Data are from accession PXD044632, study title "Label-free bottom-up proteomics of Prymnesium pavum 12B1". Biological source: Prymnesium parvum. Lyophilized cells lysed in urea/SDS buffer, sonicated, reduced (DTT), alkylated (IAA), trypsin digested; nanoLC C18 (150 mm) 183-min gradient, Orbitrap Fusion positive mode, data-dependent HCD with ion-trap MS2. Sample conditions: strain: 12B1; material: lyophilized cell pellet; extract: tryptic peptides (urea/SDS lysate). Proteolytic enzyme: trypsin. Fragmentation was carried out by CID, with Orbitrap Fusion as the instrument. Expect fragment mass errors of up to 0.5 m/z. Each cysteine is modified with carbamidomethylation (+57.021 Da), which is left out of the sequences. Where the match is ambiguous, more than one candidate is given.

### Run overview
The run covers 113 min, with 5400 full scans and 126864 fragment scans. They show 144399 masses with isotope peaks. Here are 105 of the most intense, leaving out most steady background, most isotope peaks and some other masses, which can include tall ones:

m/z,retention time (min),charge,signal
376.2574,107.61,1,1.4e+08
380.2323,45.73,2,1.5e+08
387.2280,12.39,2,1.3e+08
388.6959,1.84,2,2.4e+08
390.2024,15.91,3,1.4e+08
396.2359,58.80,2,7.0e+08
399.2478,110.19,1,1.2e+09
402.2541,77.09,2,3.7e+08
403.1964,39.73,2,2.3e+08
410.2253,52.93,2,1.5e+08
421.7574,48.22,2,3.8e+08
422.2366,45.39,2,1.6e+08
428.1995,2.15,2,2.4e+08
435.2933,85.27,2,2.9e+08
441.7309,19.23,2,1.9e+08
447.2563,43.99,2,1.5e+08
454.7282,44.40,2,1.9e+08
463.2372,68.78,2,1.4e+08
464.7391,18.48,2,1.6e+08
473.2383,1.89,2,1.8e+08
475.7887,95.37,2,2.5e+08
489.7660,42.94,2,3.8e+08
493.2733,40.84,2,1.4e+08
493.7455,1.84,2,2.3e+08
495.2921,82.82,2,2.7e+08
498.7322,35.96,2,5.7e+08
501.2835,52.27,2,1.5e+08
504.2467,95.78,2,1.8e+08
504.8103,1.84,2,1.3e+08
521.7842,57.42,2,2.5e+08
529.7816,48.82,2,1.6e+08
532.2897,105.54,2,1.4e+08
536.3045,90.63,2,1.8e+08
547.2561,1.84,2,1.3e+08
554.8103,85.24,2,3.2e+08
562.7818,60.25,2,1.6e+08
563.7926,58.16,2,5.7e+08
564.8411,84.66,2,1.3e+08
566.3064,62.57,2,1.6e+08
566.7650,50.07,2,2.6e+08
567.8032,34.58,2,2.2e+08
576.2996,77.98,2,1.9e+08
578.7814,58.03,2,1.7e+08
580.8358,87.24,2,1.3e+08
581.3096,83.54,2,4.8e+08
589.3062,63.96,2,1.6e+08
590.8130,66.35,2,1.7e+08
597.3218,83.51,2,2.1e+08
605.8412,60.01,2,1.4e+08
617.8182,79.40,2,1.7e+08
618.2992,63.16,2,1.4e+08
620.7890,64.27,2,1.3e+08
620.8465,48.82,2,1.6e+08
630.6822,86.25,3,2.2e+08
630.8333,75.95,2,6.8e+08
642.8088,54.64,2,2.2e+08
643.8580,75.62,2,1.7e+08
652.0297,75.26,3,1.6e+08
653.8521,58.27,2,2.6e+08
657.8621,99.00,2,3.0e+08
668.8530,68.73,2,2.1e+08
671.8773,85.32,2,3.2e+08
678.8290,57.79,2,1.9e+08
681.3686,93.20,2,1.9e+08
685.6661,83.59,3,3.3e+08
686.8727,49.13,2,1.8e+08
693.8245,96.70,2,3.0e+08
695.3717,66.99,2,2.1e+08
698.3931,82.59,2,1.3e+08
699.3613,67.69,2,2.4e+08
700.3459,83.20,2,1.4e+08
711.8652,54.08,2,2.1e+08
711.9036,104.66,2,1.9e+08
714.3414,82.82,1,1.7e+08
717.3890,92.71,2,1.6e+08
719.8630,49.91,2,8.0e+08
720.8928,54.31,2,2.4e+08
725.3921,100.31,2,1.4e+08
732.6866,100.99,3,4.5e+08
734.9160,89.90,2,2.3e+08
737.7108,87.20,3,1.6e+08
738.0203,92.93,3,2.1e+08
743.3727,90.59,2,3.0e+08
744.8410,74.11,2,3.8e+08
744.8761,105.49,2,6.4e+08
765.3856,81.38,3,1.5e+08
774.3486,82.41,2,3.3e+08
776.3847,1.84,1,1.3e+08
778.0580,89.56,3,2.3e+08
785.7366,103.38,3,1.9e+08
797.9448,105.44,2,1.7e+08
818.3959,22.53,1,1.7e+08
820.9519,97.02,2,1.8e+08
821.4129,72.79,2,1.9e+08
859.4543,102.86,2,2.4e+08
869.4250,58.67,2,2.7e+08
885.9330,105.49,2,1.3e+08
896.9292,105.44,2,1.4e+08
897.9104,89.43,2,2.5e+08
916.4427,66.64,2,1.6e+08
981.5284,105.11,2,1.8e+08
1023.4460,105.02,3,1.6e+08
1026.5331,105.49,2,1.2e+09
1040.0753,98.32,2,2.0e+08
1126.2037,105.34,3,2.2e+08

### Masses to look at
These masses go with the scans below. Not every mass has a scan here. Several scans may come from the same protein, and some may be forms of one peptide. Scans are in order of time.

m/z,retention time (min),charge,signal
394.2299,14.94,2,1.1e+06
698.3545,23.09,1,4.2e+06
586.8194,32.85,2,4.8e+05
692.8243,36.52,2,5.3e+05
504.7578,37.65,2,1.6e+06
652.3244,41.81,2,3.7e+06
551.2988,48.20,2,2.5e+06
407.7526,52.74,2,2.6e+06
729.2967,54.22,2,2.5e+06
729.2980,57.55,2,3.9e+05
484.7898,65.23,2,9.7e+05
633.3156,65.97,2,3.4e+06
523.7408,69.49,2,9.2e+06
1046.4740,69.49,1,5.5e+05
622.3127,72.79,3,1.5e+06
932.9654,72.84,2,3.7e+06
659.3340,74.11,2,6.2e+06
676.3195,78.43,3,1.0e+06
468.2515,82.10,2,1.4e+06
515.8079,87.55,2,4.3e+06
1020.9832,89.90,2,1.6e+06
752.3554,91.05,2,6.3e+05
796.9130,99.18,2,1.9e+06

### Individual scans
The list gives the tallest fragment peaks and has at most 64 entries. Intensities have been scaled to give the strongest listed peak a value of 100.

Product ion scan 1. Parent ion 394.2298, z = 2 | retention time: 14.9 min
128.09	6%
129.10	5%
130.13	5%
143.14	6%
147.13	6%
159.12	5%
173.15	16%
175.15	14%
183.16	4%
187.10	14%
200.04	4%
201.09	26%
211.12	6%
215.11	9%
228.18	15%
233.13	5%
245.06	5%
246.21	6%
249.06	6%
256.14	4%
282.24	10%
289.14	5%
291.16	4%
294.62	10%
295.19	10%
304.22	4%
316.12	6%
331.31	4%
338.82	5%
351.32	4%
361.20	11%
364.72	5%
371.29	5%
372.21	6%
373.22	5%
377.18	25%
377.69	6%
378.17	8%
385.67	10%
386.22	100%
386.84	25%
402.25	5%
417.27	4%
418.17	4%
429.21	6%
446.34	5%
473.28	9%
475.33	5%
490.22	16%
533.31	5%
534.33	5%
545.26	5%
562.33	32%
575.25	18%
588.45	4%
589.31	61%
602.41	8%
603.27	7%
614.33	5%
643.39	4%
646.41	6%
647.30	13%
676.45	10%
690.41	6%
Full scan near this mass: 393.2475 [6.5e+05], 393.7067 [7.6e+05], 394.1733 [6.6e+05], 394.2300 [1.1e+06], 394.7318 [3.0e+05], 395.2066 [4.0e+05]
Possible identities: unknown

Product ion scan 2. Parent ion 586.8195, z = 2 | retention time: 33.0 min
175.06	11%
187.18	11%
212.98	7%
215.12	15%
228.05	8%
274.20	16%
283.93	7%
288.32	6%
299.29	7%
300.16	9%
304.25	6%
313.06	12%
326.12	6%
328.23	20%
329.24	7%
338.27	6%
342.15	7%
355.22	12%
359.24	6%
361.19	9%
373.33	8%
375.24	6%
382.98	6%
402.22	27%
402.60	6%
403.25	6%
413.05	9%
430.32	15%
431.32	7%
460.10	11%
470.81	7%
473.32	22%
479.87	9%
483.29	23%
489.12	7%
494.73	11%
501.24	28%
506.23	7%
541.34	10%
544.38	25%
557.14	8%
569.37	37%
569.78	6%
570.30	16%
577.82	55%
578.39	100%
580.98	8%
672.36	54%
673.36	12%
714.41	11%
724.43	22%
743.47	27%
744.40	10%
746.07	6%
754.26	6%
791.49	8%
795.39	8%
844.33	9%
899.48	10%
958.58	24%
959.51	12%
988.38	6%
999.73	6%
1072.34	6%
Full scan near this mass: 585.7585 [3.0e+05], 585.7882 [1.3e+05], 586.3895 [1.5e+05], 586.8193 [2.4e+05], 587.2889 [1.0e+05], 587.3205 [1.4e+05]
Possible identities:
* TLNTAQAAQVR - very strong, 99%
Marked peaks: y1 = 175.06, a2 = 187.18, b2 = 215.12, y2 = 274.20, b3 = 329.24, y3 = 402.22, b4 = 430.32, y4 = 473.32, y9++ = 479.87, b5-H2O = 483.29, b5 = 501.24, y5 = 544.38, prec-H2O++ = 577.82, y6 = 672.36, y6 isotope = 673.36, y7 = 743.47, y7 isotope = 744.40, y8 = 844.33, b9 = 899.48, y9 = 958.58, y9 isotope = 959.51

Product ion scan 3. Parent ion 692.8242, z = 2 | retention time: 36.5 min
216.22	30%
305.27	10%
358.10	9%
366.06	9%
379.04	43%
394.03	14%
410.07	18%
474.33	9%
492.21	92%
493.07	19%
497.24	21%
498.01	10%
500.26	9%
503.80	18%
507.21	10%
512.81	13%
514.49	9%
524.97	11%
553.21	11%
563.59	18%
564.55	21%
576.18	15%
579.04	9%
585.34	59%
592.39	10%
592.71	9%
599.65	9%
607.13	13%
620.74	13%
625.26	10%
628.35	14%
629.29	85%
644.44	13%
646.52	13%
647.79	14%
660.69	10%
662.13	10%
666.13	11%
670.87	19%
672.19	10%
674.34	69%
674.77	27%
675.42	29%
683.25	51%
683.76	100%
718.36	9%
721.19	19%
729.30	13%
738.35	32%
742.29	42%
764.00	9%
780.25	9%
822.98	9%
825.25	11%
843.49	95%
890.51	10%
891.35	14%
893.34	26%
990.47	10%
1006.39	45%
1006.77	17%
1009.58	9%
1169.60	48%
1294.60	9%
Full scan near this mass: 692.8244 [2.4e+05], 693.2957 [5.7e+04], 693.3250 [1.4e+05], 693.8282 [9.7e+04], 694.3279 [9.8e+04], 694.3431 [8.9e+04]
Possible identities:
* TNYYTIHSTER - very strong, 99%
Marked peaks: b2 = 216.22, b3 = 379.04, y4 = 492.21, y4 isotope = 493.07, y8++ = 503.80, y9++ = 585.34, b5-H2O = 625.26, y5 = 629.29, prec-H2O++ = 683.76, b6-H2O = 738.35, y6 = 742.29, y7 = 843.49, b7 = 893.34, y8 = 1006.39, y9 = 1169.60

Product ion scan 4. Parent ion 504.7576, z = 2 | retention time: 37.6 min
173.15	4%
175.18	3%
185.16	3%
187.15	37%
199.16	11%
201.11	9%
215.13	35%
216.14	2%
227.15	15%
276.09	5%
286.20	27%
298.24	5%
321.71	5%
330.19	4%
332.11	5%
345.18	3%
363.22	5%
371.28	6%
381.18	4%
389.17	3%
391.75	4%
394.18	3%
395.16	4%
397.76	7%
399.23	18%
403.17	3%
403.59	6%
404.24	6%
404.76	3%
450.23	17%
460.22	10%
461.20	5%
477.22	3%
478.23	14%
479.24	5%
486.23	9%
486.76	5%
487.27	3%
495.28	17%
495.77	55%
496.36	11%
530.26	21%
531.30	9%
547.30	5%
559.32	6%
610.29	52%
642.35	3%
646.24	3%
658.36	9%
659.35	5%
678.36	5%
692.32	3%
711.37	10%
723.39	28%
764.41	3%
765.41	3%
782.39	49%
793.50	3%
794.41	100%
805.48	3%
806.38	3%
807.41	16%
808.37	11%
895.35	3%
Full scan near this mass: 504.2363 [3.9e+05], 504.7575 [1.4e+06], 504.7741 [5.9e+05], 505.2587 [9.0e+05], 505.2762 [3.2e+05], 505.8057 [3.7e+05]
Possible identities:
* TLALCSSTR - very strong, 99%
Marked peaks: y1 = 175.18, a2 = 187.15, b2 = 215.13, y2 = 276.09, b3 = 286.20, y3-H2O = 345.18, y3 = 363.22, a4 = 371.28, b4-H2O = 381.18, y7++ = 397.76, b4 = 399.23, y4 = 450.23, prec-H2O++ = 495.77, b5 = 559.32, y5 = 610.29, y6 = 723.39, y7 = 794.41, a8 = 806.38

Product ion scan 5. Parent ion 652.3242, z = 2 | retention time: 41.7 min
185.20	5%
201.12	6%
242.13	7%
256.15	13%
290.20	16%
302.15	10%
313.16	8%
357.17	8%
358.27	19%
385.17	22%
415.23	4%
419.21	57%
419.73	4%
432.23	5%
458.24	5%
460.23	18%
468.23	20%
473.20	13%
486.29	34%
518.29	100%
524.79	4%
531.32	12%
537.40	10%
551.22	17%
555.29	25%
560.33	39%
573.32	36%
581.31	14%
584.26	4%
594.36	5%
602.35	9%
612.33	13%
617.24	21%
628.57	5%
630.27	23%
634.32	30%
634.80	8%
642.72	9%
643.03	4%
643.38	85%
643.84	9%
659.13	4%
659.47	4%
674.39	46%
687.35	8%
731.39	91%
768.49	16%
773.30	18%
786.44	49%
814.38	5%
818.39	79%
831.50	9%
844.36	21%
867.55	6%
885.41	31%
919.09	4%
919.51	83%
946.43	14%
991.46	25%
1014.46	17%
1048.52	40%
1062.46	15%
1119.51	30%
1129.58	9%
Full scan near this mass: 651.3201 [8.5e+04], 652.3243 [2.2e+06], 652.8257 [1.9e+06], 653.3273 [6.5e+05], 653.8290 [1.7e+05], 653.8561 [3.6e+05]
Possible identities:
* ALAETSGGVVEDR - very strong, 99%
Marked peaks: b2 = 185.20, b3 = 256.15, y2 = 290.20, b4 = 385.17, y3 = 419.21, a5 = 458.24, y9++ = 460.23, b5-H2O = 468.23, b5 = 486.29, y4 = 518.29, y10++ = 524.79, b6-H2O = 555.29, y11++ = 560.33, b6 = 573.32, a7 = 602.35, b7-H2O = 612.33, y5 or y12++ = 617.24, b7 = 630.27, prec-H2O++ = 643.38, y6 = 674.39, b8 = 687.35, y7 = 731.39, b9-H2O = 768.49, b9 = 786.44, y8 = 818.39, b10-H2O = 867.55, b10 = 885.41, y9 = 919.51, b11 = 1014.46, y10 = 1048.52, y11 = 1119.51, b12 = 1129.58

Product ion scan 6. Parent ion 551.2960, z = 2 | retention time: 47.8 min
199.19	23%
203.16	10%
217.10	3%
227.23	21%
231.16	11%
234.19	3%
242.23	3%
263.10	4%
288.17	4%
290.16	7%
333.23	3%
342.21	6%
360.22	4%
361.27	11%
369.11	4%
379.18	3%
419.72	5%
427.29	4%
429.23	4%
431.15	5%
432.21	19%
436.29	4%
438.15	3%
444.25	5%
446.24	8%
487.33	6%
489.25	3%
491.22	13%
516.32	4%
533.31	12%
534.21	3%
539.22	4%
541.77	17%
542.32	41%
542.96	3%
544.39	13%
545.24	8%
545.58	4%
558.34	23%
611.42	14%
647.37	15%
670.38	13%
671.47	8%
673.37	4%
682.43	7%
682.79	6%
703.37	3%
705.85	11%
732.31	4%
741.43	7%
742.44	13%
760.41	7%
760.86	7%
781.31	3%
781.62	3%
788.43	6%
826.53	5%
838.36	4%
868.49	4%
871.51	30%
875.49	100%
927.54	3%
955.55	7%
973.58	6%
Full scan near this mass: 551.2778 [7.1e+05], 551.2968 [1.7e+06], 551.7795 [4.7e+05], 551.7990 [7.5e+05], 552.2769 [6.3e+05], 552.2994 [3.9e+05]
Possible identities:
* IISDQIAADR - very strong, 99%
Marked peaks: a2 = 199.19, b2 = 227.23, y2 = 290.16, y3 = 361.27, b4 = 429.23, y4 = 432.21, b5-H2O = 539.22, prec-H2O++ = 542.32, b6 = 670.38, y6 = 673.37, b7 = 741.43, y7 = 788.43, y8 = 875.49, b9 = 927.54

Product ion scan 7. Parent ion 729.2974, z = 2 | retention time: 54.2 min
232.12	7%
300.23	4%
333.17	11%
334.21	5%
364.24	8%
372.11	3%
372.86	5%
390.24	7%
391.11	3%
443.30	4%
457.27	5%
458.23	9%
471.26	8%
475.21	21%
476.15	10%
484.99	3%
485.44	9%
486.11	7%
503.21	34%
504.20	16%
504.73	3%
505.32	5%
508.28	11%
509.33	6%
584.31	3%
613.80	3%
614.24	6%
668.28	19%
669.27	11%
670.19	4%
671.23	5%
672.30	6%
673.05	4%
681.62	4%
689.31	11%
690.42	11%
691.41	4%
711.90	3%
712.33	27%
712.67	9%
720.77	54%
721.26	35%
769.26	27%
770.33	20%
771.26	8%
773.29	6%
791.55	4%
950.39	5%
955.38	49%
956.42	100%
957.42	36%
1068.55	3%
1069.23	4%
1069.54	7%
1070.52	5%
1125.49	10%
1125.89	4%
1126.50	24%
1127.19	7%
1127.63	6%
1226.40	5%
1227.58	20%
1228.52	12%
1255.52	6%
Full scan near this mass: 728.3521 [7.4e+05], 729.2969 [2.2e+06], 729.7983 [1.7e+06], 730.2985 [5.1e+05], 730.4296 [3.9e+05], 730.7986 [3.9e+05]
Possible identities:
* CATGIWTCGSCGK - very strong, 99%
Marked peaks: b2 = 232.12, b3 = 333.17, y3 = 364.24, b4-H2O = 372.11, b4 = 390.24, a5 = 475.21, b5 = 503.21, y5 = 508.28, y11++ = 613.80, y6 = 668.28, b6-H2O = 671.23, b6 = 689.31, prec-H2O++ = 720.77, prec-NH3++ = 721.26, y7 = 769.26, b8 = 950.39, y8 = 955.38, y9 = 1068.55, y10 = 1125.49

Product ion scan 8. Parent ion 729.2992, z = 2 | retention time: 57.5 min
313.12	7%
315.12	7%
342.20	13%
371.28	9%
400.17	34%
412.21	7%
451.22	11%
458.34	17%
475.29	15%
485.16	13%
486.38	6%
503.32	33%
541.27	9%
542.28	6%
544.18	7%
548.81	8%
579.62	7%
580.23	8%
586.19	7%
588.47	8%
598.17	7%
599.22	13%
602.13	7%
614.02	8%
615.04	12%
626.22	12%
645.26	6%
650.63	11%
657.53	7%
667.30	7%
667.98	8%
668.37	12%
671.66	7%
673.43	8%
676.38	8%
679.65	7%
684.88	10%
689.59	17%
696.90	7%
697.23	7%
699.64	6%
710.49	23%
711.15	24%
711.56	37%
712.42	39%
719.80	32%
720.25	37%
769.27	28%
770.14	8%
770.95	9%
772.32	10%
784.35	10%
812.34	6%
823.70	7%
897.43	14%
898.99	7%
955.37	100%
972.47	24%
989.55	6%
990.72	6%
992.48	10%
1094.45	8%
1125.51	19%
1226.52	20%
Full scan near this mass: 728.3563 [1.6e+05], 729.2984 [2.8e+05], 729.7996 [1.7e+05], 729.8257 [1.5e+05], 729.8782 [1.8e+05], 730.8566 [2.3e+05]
Same precursor as scan 7, but 3 min later. Recurring here: that scan's b5, y6, y7, y8, y10 and y11++.
Possible identities:
* CATGIWTCGSCGK - very strong, 99%
Marked peaks: b3-H2O = 315.12, y4 = 451.22, a5 = 475.29, b5-H2O = 485.16, b5 = 503.32, y11++ = 614.02, y6 = 668.37, prec-H2O++ = 720.25, y7 = 769.27, y7 isotope = 770.14, b7-H2O = 772.32, y8 = 955.37, b9-H2O = 989.55, b10 = 1094.45, y10 = 1125.51, y11 = 1226.52

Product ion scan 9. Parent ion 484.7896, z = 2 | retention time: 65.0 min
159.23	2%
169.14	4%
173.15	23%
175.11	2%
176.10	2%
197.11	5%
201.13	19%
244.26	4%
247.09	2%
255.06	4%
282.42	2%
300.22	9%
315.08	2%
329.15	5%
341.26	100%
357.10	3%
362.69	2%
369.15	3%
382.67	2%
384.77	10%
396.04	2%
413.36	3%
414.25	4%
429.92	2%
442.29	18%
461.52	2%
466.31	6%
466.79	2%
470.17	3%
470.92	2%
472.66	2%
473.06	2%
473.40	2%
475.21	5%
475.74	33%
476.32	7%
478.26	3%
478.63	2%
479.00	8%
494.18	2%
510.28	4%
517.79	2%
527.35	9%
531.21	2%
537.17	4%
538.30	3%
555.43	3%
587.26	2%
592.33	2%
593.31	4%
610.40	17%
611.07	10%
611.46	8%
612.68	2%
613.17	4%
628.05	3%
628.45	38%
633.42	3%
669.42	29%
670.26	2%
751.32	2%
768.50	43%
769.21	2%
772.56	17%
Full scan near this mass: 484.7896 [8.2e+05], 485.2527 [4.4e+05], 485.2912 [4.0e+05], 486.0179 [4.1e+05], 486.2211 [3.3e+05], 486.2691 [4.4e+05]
Possible identities:
* SLVNLTPPK - very strong, 99%
Marked peaks: a2 = 173.15, b2 = 201.13, y2 = 244.26, b3 = 300.22, y3 = 341.26, y7++ = 384.77, b4 = 414.25, y4 = 442.29, prec-H2O++ = 475.74, b5-NH3 = 510.28, b5 = 527.35, y5 = 555.43, b6-H2O = 610.40, b6 = 628.45, y6 = 669.42, y6 isotope = 670.26, y7 = 768.50

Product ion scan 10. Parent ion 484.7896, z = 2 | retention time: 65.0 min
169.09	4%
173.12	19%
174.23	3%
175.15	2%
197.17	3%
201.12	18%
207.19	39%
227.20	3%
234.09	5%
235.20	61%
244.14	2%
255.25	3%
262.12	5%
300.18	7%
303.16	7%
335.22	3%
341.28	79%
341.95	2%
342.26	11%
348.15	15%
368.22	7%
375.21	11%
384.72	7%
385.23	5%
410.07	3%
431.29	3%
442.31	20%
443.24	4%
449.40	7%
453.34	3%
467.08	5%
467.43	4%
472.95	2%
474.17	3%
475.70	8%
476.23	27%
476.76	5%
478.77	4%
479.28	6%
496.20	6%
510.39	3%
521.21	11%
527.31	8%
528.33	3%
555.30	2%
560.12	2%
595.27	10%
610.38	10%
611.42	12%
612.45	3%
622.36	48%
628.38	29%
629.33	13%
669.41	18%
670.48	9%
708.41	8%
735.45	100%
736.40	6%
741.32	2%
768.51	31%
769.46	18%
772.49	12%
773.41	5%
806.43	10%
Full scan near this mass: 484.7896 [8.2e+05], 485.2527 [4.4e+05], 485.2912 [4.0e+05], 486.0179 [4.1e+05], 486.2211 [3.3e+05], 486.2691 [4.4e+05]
The same precursor as scan 9 and at about the same time. Recurring here: scan 9's b6, y2, y3, y4, y5, y6, y7 and y7++.
Possible identities:
* SLVNLTPPK - very strong, 99%
Marked peaks: a2 = 173.12, b2 = 201.12, y2-NH3 = 227.20, y2 = 244.14, b3 = 300.18, y6++ = 335.22, y3 = 341.28, y7++ = 384.72, y4 = 442.31, y4 isotope = 443.24, prec-H2O++ = 475.70, b5-NH3 = 510.39, b5 = 527.31, b5 isotope = 528.33, y5 = 555.30, b6-H2O = 610.38, b6-NH3 = 611.42, b6-NH3 isotope = 612.45, b6 = 628.38, b6 isotope = 629.33, y6 = 669.41, y6 isotope = 670.48, b7-NH3 = 708.41, y7 = 768.51, y7 isotope = 769.46

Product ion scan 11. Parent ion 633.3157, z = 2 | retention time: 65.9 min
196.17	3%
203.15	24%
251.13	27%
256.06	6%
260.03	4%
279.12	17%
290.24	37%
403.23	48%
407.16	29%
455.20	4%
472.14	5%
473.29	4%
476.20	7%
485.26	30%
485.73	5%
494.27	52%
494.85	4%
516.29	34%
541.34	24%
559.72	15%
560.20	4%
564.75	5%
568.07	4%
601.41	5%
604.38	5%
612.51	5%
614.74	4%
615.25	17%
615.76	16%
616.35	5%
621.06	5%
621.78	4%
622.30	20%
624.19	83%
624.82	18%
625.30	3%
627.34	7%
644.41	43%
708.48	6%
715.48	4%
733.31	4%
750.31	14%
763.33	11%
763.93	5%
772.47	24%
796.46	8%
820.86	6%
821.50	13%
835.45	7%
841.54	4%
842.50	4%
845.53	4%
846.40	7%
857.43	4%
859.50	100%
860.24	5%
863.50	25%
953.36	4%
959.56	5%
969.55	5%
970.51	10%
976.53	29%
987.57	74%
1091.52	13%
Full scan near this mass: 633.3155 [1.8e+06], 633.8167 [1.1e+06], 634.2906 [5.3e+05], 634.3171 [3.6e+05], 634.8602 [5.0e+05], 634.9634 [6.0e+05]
Possible identities:
* FMQSQQLLDR - very strong, 99%
Marked peaks: a2 = 251.13, b2 = 279.12, y2 = 290.24, y3 = 403.23, b3 = 407.16, b4-H2O = 476.20, y8-H2O++ = 485.26, b4 = 494.27, y4 = 516.29, y9++ = 559.72, b5-H2O = 604.38, b5 = 622.30, prec-H2O++ = 624.19, y5-NH3 = 627.34, y5 = 644.41, b6-NH3 = 733.31, b6 = 750.31, y6 = 772.47, a7 = 835.45, y7-H2O = 841.54, b7-H2O = 845.53, b7-NH3 = 846.40, y7 = 859.50, b7 = 863.50, b8-NH3 = 959.56, y8-H2O = 969.55, y8-NH3 = 970.51, b8 = 976.53, y8 = 987.57, b9 = 1091.52

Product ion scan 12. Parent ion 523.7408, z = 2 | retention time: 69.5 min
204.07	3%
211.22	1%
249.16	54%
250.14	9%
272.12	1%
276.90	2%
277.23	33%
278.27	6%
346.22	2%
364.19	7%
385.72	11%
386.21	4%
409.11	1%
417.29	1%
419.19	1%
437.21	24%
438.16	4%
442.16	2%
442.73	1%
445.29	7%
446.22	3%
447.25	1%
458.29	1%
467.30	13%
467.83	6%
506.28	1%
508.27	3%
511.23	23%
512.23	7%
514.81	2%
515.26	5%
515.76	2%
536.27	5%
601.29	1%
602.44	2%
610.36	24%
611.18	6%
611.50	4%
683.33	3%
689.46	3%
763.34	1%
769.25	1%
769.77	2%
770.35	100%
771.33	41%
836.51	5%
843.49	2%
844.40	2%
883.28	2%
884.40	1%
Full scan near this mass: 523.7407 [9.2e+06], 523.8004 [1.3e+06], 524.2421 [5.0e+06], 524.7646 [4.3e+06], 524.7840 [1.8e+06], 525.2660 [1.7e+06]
Possible identities:
* YLCVFCGK - very strong, 99%
Marked peaks: y2 = 204.07, a2 = 249.16, b2 = 277.23, y3 = 364.19, y6++ = 385.72, b3 = 437.21, b3 isotope = 438.16, a4 = 508.27, y4 = 511.23, y4 isotope = 512.23, prec-H2O++ = 514.81, b4 = 536.27, y5 = 610.36, y5 isotope = 611.18, b5 = 683.33, y6 = 770.35, y6 isotope = 771.33

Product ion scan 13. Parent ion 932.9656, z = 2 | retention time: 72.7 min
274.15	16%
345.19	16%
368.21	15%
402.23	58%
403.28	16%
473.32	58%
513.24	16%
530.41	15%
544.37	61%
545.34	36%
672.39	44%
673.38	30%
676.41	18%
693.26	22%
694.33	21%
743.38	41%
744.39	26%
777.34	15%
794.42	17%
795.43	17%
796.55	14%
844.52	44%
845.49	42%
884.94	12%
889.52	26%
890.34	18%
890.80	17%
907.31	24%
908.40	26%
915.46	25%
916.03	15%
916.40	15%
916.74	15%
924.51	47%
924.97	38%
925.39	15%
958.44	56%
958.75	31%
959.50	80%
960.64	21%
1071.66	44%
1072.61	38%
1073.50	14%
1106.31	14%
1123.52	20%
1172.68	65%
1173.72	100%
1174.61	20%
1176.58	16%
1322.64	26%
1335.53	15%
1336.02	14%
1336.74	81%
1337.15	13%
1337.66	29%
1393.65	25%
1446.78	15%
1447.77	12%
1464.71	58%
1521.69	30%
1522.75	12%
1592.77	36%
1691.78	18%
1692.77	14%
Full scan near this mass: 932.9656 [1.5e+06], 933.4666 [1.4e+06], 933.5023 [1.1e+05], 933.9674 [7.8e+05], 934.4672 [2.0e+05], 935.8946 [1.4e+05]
Against scan 2, this peptide measures about 692.29 Da heavier. The peaks in common include that scan's y4, y5, y6, y7, y8 and y9.
Possible identities:
* CLAGGAYTLNTAQAAQVR - very strong, 99%
Marked peaks: b2 or y2 = 274.15, b3 = 345.19, b4 or y3 = 402.23, y4 = 473.32, b6-NH3 = 513.24, b6 = 530.41, y5 = 544.37, y6 = 672.39, b7 = 693.26, y7 = 743.38, y7 isotope = 744.39, b8-NH3 = 777.34, b8 = 794.42, y8 = 844.52, b9-H2O = 889.52, b9-H2O isotope = 890.34, y9 = 958.44, y10 = 1071.66, y10 isotope = 1072.61, y11 = 1172.68, b12-NH3 = 1176.58, y14-NH3 or b15-NH3 = 1446.78

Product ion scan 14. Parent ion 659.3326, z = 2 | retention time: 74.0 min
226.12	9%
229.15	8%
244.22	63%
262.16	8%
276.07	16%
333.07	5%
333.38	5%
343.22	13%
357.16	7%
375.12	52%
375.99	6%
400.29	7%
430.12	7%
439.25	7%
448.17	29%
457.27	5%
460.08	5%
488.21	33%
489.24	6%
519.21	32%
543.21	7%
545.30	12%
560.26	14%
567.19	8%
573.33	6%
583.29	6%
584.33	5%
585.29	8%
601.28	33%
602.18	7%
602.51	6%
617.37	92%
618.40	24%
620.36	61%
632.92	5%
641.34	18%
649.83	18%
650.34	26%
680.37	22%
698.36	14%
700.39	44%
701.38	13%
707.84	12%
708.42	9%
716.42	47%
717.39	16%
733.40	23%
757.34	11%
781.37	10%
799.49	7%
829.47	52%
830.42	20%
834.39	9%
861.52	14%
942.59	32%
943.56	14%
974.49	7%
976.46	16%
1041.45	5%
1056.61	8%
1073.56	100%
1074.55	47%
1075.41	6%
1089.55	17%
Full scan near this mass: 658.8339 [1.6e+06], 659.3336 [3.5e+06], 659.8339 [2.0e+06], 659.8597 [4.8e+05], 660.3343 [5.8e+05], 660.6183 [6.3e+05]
Possible identities:
* EVLDQLTADASR - very strong, 99%
Marked peaks: b2 = 229.15, y2 = 262.16, y3 = 333.38, y4-H2O = 430.12, b4-H2O = 439.25, y4 = 448.17, b4 = 457.27, y5 = 519.21, y10++ = 545.30, b5-H2O = 567.19, b5 = 585.29, y6 = 620.36, prec-H2O++ = 650.34, b6-H2O = 680.37, b6 = 698.36, y7 = 733.40, b7-H2O = 781.37, b7 = 799.49, y8 = 861.52, y9 = 976.46, b10 = 1056.61, y10 = 1089.55

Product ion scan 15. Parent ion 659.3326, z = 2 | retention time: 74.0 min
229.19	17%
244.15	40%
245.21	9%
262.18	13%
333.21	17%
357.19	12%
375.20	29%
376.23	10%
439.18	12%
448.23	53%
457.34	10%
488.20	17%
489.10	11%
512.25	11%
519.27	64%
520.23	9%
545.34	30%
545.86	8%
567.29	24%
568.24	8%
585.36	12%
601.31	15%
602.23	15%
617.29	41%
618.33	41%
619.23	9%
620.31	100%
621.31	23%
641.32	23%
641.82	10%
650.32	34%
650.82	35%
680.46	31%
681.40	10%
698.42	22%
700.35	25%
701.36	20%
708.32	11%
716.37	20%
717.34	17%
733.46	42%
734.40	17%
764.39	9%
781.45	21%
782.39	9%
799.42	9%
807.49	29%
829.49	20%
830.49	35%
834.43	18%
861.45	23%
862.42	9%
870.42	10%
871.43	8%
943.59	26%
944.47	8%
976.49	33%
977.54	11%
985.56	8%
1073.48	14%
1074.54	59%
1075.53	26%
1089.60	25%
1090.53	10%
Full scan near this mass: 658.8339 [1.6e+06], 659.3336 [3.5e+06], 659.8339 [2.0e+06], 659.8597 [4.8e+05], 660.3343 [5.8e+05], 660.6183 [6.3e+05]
Same precursor as scan 14 and at about the same time. Recurring here: that scan's y4, y5, y6, y7, y8, y9, y10 and y10++.
Possible identities:
* EVLDQLTADASR - very strong, 99%
Marked peaks: b2 = 229.19, y2-H2O = 244.15, y2 = 262.18, y3 = 333.21, b4-H2O = 439.18, y4 = 448.23, b4 = 457.34, y5 = 519.27, y5 isotope = 520.23, y10++ = 545.34, b5-H2O = 567.29, b5 = 585.36, y6 = 620.31, y6 isotope = 621.31, prec-H2O++ = 650.82, b6-H2O = 680.46, b6 = 698.42, y7-NH3 = 716.37, y7 = 733.46, y7 isotope = 734.40, b7-H2O = 781.45, b7 = 799.42, y8 = 861.45, y8 isotope = 862.42, b8 = 870.42, y9 = 976.49, y9 isotope = 977.54, b9 = 985.56, y10 = 1089.60, y10 isotope = 1090.53

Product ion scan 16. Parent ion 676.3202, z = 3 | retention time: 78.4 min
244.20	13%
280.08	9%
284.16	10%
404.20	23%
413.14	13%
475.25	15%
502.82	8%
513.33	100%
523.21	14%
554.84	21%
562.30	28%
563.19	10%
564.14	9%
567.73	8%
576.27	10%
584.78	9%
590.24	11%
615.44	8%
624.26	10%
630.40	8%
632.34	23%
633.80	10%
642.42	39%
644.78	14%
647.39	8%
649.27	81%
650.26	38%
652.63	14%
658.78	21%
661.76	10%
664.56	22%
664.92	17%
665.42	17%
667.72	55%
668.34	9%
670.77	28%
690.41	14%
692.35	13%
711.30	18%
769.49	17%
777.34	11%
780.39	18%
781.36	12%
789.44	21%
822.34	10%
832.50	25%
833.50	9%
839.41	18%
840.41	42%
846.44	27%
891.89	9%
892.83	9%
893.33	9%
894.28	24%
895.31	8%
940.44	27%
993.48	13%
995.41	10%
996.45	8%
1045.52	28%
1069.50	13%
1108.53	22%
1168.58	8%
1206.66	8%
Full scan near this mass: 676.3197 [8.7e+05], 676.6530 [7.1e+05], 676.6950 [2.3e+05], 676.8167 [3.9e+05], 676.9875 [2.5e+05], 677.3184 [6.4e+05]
Possible identities:
* FKDQIAESLTNMSSACPK - very strong, 99%
Marked peaks: y2 = 244.20, y3 = 404.20, y4 = 475.25, y10++ = 554.84, y5 = 562.30, y5 isotope = 563.19, b11++ = 624.26, b5 = 632.34, y6 = 649.27, y6 isotope = 650.26, b14++ = 777.34, y7 = 780.39, y7 isotope = 781.36, b7 = 832.50, b7 isotope = 833.50, y8 = 894.28, y8 isotope = 895.31, y17++ = 940.44, y9 = 995.41, y10 = 1108.53

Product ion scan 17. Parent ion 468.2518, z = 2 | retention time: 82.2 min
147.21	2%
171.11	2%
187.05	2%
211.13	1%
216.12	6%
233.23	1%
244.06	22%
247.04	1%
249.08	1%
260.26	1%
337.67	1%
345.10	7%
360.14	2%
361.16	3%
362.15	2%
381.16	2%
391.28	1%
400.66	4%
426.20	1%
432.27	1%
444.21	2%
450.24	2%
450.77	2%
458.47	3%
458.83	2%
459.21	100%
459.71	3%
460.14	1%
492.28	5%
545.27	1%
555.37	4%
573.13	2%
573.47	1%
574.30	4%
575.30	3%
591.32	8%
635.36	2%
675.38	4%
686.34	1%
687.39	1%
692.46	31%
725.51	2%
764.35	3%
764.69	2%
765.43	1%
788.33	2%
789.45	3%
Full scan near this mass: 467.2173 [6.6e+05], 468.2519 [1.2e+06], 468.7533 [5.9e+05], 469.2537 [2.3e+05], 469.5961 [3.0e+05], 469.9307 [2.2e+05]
Possible identities:
* GWTVTMLK - very strong, 99%
Marked peaks: a2 = 216.12, b2 = 244.06, b3 = 345.10, b4 = 444.21, prec-H2O++ = 459.21, y4 = 492.28, y5-NH3 = 574.30, y5 = 591.32, y6-NH3 = 675.38, y6 = 692.46, b7 = 789.45

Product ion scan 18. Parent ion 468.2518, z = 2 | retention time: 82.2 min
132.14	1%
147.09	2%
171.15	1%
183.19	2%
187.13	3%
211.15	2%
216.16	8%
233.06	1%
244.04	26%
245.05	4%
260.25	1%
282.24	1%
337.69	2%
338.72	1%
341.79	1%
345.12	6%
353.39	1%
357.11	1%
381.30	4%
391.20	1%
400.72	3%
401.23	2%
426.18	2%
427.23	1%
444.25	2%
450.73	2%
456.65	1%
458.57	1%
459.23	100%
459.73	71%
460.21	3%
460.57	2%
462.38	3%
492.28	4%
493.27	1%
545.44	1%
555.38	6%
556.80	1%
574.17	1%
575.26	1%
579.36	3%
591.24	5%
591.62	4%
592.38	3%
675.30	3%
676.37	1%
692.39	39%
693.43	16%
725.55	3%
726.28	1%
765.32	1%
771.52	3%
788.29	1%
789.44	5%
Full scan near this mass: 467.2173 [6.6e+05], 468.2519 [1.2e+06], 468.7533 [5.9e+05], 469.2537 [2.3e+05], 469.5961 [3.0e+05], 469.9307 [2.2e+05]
Same precursor as scan 17 and at about the same time. Recurring here: scan 17's b2, b3, b7, y4, y5 and y6.
Possible identities:
* GWTVTMLK - very strong, 99%
Marked peaks: y1 = 147.09, a2 = 216.16, b2 = 244.04, b3 = 345.12, b4-H2O = 426.18, prec-H2O++ = 459.23, y4 = 492.28, y4 isotope = 493.27, y5 = 591.24, y6-NH3 = 675.30, y6 = 692.39, y6 isotope = 693.43, b7-H2O = 771.52, b7 = 789.44

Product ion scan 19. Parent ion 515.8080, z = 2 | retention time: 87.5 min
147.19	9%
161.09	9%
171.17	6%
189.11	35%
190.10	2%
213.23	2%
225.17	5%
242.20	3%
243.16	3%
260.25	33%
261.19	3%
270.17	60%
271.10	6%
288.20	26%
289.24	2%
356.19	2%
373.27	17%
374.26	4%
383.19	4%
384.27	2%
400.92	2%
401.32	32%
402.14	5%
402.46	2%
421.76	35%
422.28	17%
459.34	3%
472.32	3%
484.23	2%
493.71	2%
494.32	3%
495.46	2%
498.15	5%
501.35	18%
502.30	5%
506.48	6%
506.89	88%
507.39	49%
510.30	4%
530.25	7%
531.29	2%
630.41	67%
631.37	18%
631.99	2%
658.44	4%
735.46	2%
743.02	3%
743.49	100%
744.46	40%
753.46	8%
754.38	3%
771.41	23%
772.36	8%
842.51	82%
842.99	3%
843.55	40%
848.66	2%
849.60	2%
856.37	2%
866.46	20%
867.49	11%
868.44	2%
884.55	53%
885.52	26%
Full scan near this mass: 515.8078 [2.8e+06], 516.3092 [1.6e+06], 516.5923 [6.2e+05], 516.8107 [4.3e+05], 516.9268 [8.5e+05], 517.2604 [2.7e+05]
Possible identities:
* STVLEQLIK - very strong, 99%
Marked peaks: y1 = 147.19, a2 = 161.09, b2-H2O = 171.17, b2 = 189.11, y2-H2O = 242.20, y2 = 260.25, b3-H2O = 270.17, b3 = 288.20, y3 = 373.27, y3 isotope = 374.26, b4-H2O = 383.19, b4 = 401.32, b4 isotope = 402.14, y7++ = 421.76, y8++ = 472.32, y4 = 501.35, prec-H2O++ = 506.89, b5 = 530.25, b5 isotope = 531.29, y5 = 630.41, y5 isotope = 631.37, b6 = 658.44, y6 = 743.49, y6 isotope = 744.46, b7-H2O = 753.46, b7 = 771.41, b7 isotope = 772.36, y7 = 842.51, b8-H2O = 866.46, b8 = 884.55, b8 isotope = 885.52

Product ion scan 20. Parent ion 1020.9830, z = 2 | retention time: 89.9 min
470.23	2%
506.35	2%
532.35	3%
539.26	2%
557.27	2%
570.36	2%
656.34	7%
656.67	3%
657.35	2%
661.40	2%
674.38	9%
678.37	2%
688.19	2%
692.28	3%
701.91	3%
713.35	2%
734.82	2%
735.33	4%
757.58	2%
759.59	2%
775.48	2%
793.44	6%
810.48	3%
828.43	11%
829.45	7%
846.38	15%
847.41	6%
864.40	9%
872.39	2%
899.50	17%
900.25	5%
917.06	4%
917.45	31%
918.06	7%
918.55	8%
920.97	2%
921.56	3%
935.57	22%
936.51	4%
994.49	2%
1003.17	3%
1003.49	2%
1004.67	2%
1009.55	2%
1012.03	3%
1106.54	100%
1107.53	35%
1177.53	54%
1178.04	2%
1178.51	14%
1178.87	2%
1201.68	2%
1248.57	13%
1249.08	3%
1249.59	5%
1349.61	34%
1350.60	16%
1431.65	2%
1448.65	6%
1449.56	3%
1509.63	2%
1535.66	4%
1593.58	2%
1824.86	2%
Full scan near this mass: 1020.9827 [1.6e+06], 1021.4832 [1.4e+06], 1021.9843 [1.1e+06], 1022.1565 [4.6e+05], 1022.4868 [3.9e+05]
Possible identities:
* SLFGTSVTAAPSCTEWQAK - very strong, 99%
Marked peaks: b5 = 506.35, y4 = 532.35, y5 = 661.40, b7-H2O = 674.38, b7 = 692.28, b8-H2O = 775.48, b8 = 793.44, b9-H2O = 846.38, b9 = 864.40, b10-H2O = 917.45, y17++ = 920.97, b10 = 935.57, b10 isotope = 936.51, y8 = 1009.55, prec-H2O++ = 1012.03, y9 = 1106.54, y9 isotope = 1107.53, y10 = 1177.53, y11 = 1248.57, y12 = 1349.61, y12 isotope = 1350.60, y13-NH3 = 1431.65, y13 = 1448.65, y13 isotope = 1449.56, b15 = 1509.63, y14 = 1535.66

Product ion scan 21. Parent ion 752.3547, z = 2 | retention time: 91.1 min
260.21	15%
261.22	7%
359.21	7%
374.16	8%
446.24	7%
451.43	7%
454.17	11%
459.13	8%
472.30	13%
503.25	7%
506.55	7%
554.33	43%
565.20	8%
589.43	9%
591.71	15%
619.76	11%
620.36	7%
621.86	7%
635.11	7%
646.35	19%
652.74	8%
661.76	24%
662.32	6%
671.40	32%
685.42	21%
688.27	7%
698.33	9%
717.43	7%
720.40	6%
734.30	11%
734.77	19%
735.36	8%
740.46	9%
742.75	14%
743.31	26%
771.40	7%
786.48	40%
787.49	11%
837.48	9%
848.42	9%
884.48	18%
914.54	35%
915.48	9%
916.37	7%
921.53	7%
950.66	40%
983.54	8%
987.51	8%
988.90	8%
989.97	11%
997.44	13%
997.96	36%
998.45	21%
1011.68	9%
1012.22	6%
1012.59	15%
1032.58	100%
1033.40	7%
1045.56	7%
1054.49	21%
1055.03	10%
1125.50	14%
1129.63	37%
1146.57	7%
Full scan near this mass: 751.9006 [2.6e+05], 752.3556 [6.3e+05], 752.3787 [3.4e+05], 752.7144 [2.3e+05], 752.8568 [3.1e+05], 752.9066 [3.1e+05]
Possible identities:
* EDLNPSYSFYIR - moderate, 65%
Marked peaks: y3 = 451.43, b4-H2O = 454.17, b4 = 472.30, y5 = 685.42, prec-H2O++ = 743.31, y6 = 848.42, y8 = 1032.58, y8 isotope = 1033.40, y9 = 1146.57

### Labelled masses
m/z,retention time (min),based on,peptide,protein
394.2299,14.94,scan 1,no label,-
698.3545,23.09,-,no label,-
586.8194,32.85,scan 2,TLNTAQAAQVR,60S ribosomal protein L37a (A0AB34ICC6)
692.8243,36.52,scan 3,TNYYTIHSTER,U-box domain-containing protein (A0AB34IGV7)
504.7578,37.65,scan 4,TLALCSSTR,U-box domain-containing protein (A0AB34IGV7)
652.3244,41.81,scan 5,ALAETSGGVVEDR,U-box domain-containing protein (A0AB34IGV7)
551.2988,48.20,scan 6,IISDQIAADR,U-box domain-containing protein (A0AB34IGV7)
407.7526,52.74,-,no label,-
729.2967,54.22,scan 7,CATGIWTCGSCGK,60S ribosomal protein L37a (A0AB34ICC6)
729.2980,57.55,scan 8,CATGIWTCGSCGK,60S ribosomal protein L37a (A0AB34ICC6)
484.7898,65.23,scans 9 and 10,SLVNLTPPK,U-box domain-containing protein (A0AB34IGV7)
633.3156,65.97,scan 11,FMQSQQLLDR,U-box domain-containing protein (A0AB34IGV7)
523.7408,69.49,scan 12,YLCVFCGK,60S ribosomal protein L37a (A0AB34ICC6)
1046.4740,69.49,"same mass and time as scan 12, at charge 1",YLCVFCGK,60S ribosomal protein L37a (A0AB34ICC6)
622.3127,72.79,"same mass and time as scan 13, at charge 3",CLAGGAYTLNTAQAAQVR,60S ribosomal protein L37a (A0AB34ICC6)
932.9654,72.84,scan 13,CLAGGAYTLNTAQAAQVR,60S ribosomal protein L37a (A0AB34ICC6)
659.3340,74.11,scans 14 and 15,EVLDQLTADASR,U-box domain-containing protein (A0AB34IGV7)
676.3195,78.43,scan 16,FKDQIAESLTNMSSACPK,U-box domain-containing protein (A0AB34IGV7)
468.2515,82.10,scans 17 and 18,GWTVTMLK,U-box domain-containing protein (A0AB34IGV7)
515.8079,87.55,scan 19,STVLEQLIK,U-box domain-containing protein (A0AB34IGV7)
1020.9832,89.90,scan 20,SLFGTSVTAAPSCTEWQAK,U-box domain-containing protein (A0AB34IGV7)
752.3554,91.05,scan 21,EDLNPSYSFYIR (uncertain),"Tryptophan synthase beta chain-like PALP domain-containing protein (A0AB34ILK2), if the peptide is right"
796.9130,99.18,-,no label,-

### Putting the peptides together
- Scans 2, 7, 8, 12 and 13: 4 peptides of 60S ribosomal protein L37a (AB1Y20_016859, A0AB34ICC6). These scans cover residues 138-145 and 151-181 of its 193 residues.
- Scans 3, 4, 5, 6, 9, 10, 11, 14, 15, 16, 17, 18, 19 and 20: 11 peptides of U-box domain-containing protein (AB1Y20_011561, A0AB34IGV7). These scans cover residues 146-154, 188-196, 208-216, 291-303, 342-351, 377-386, 434-441, 455-465, 609-626, 672-690 and 730-741 of its 867 residues.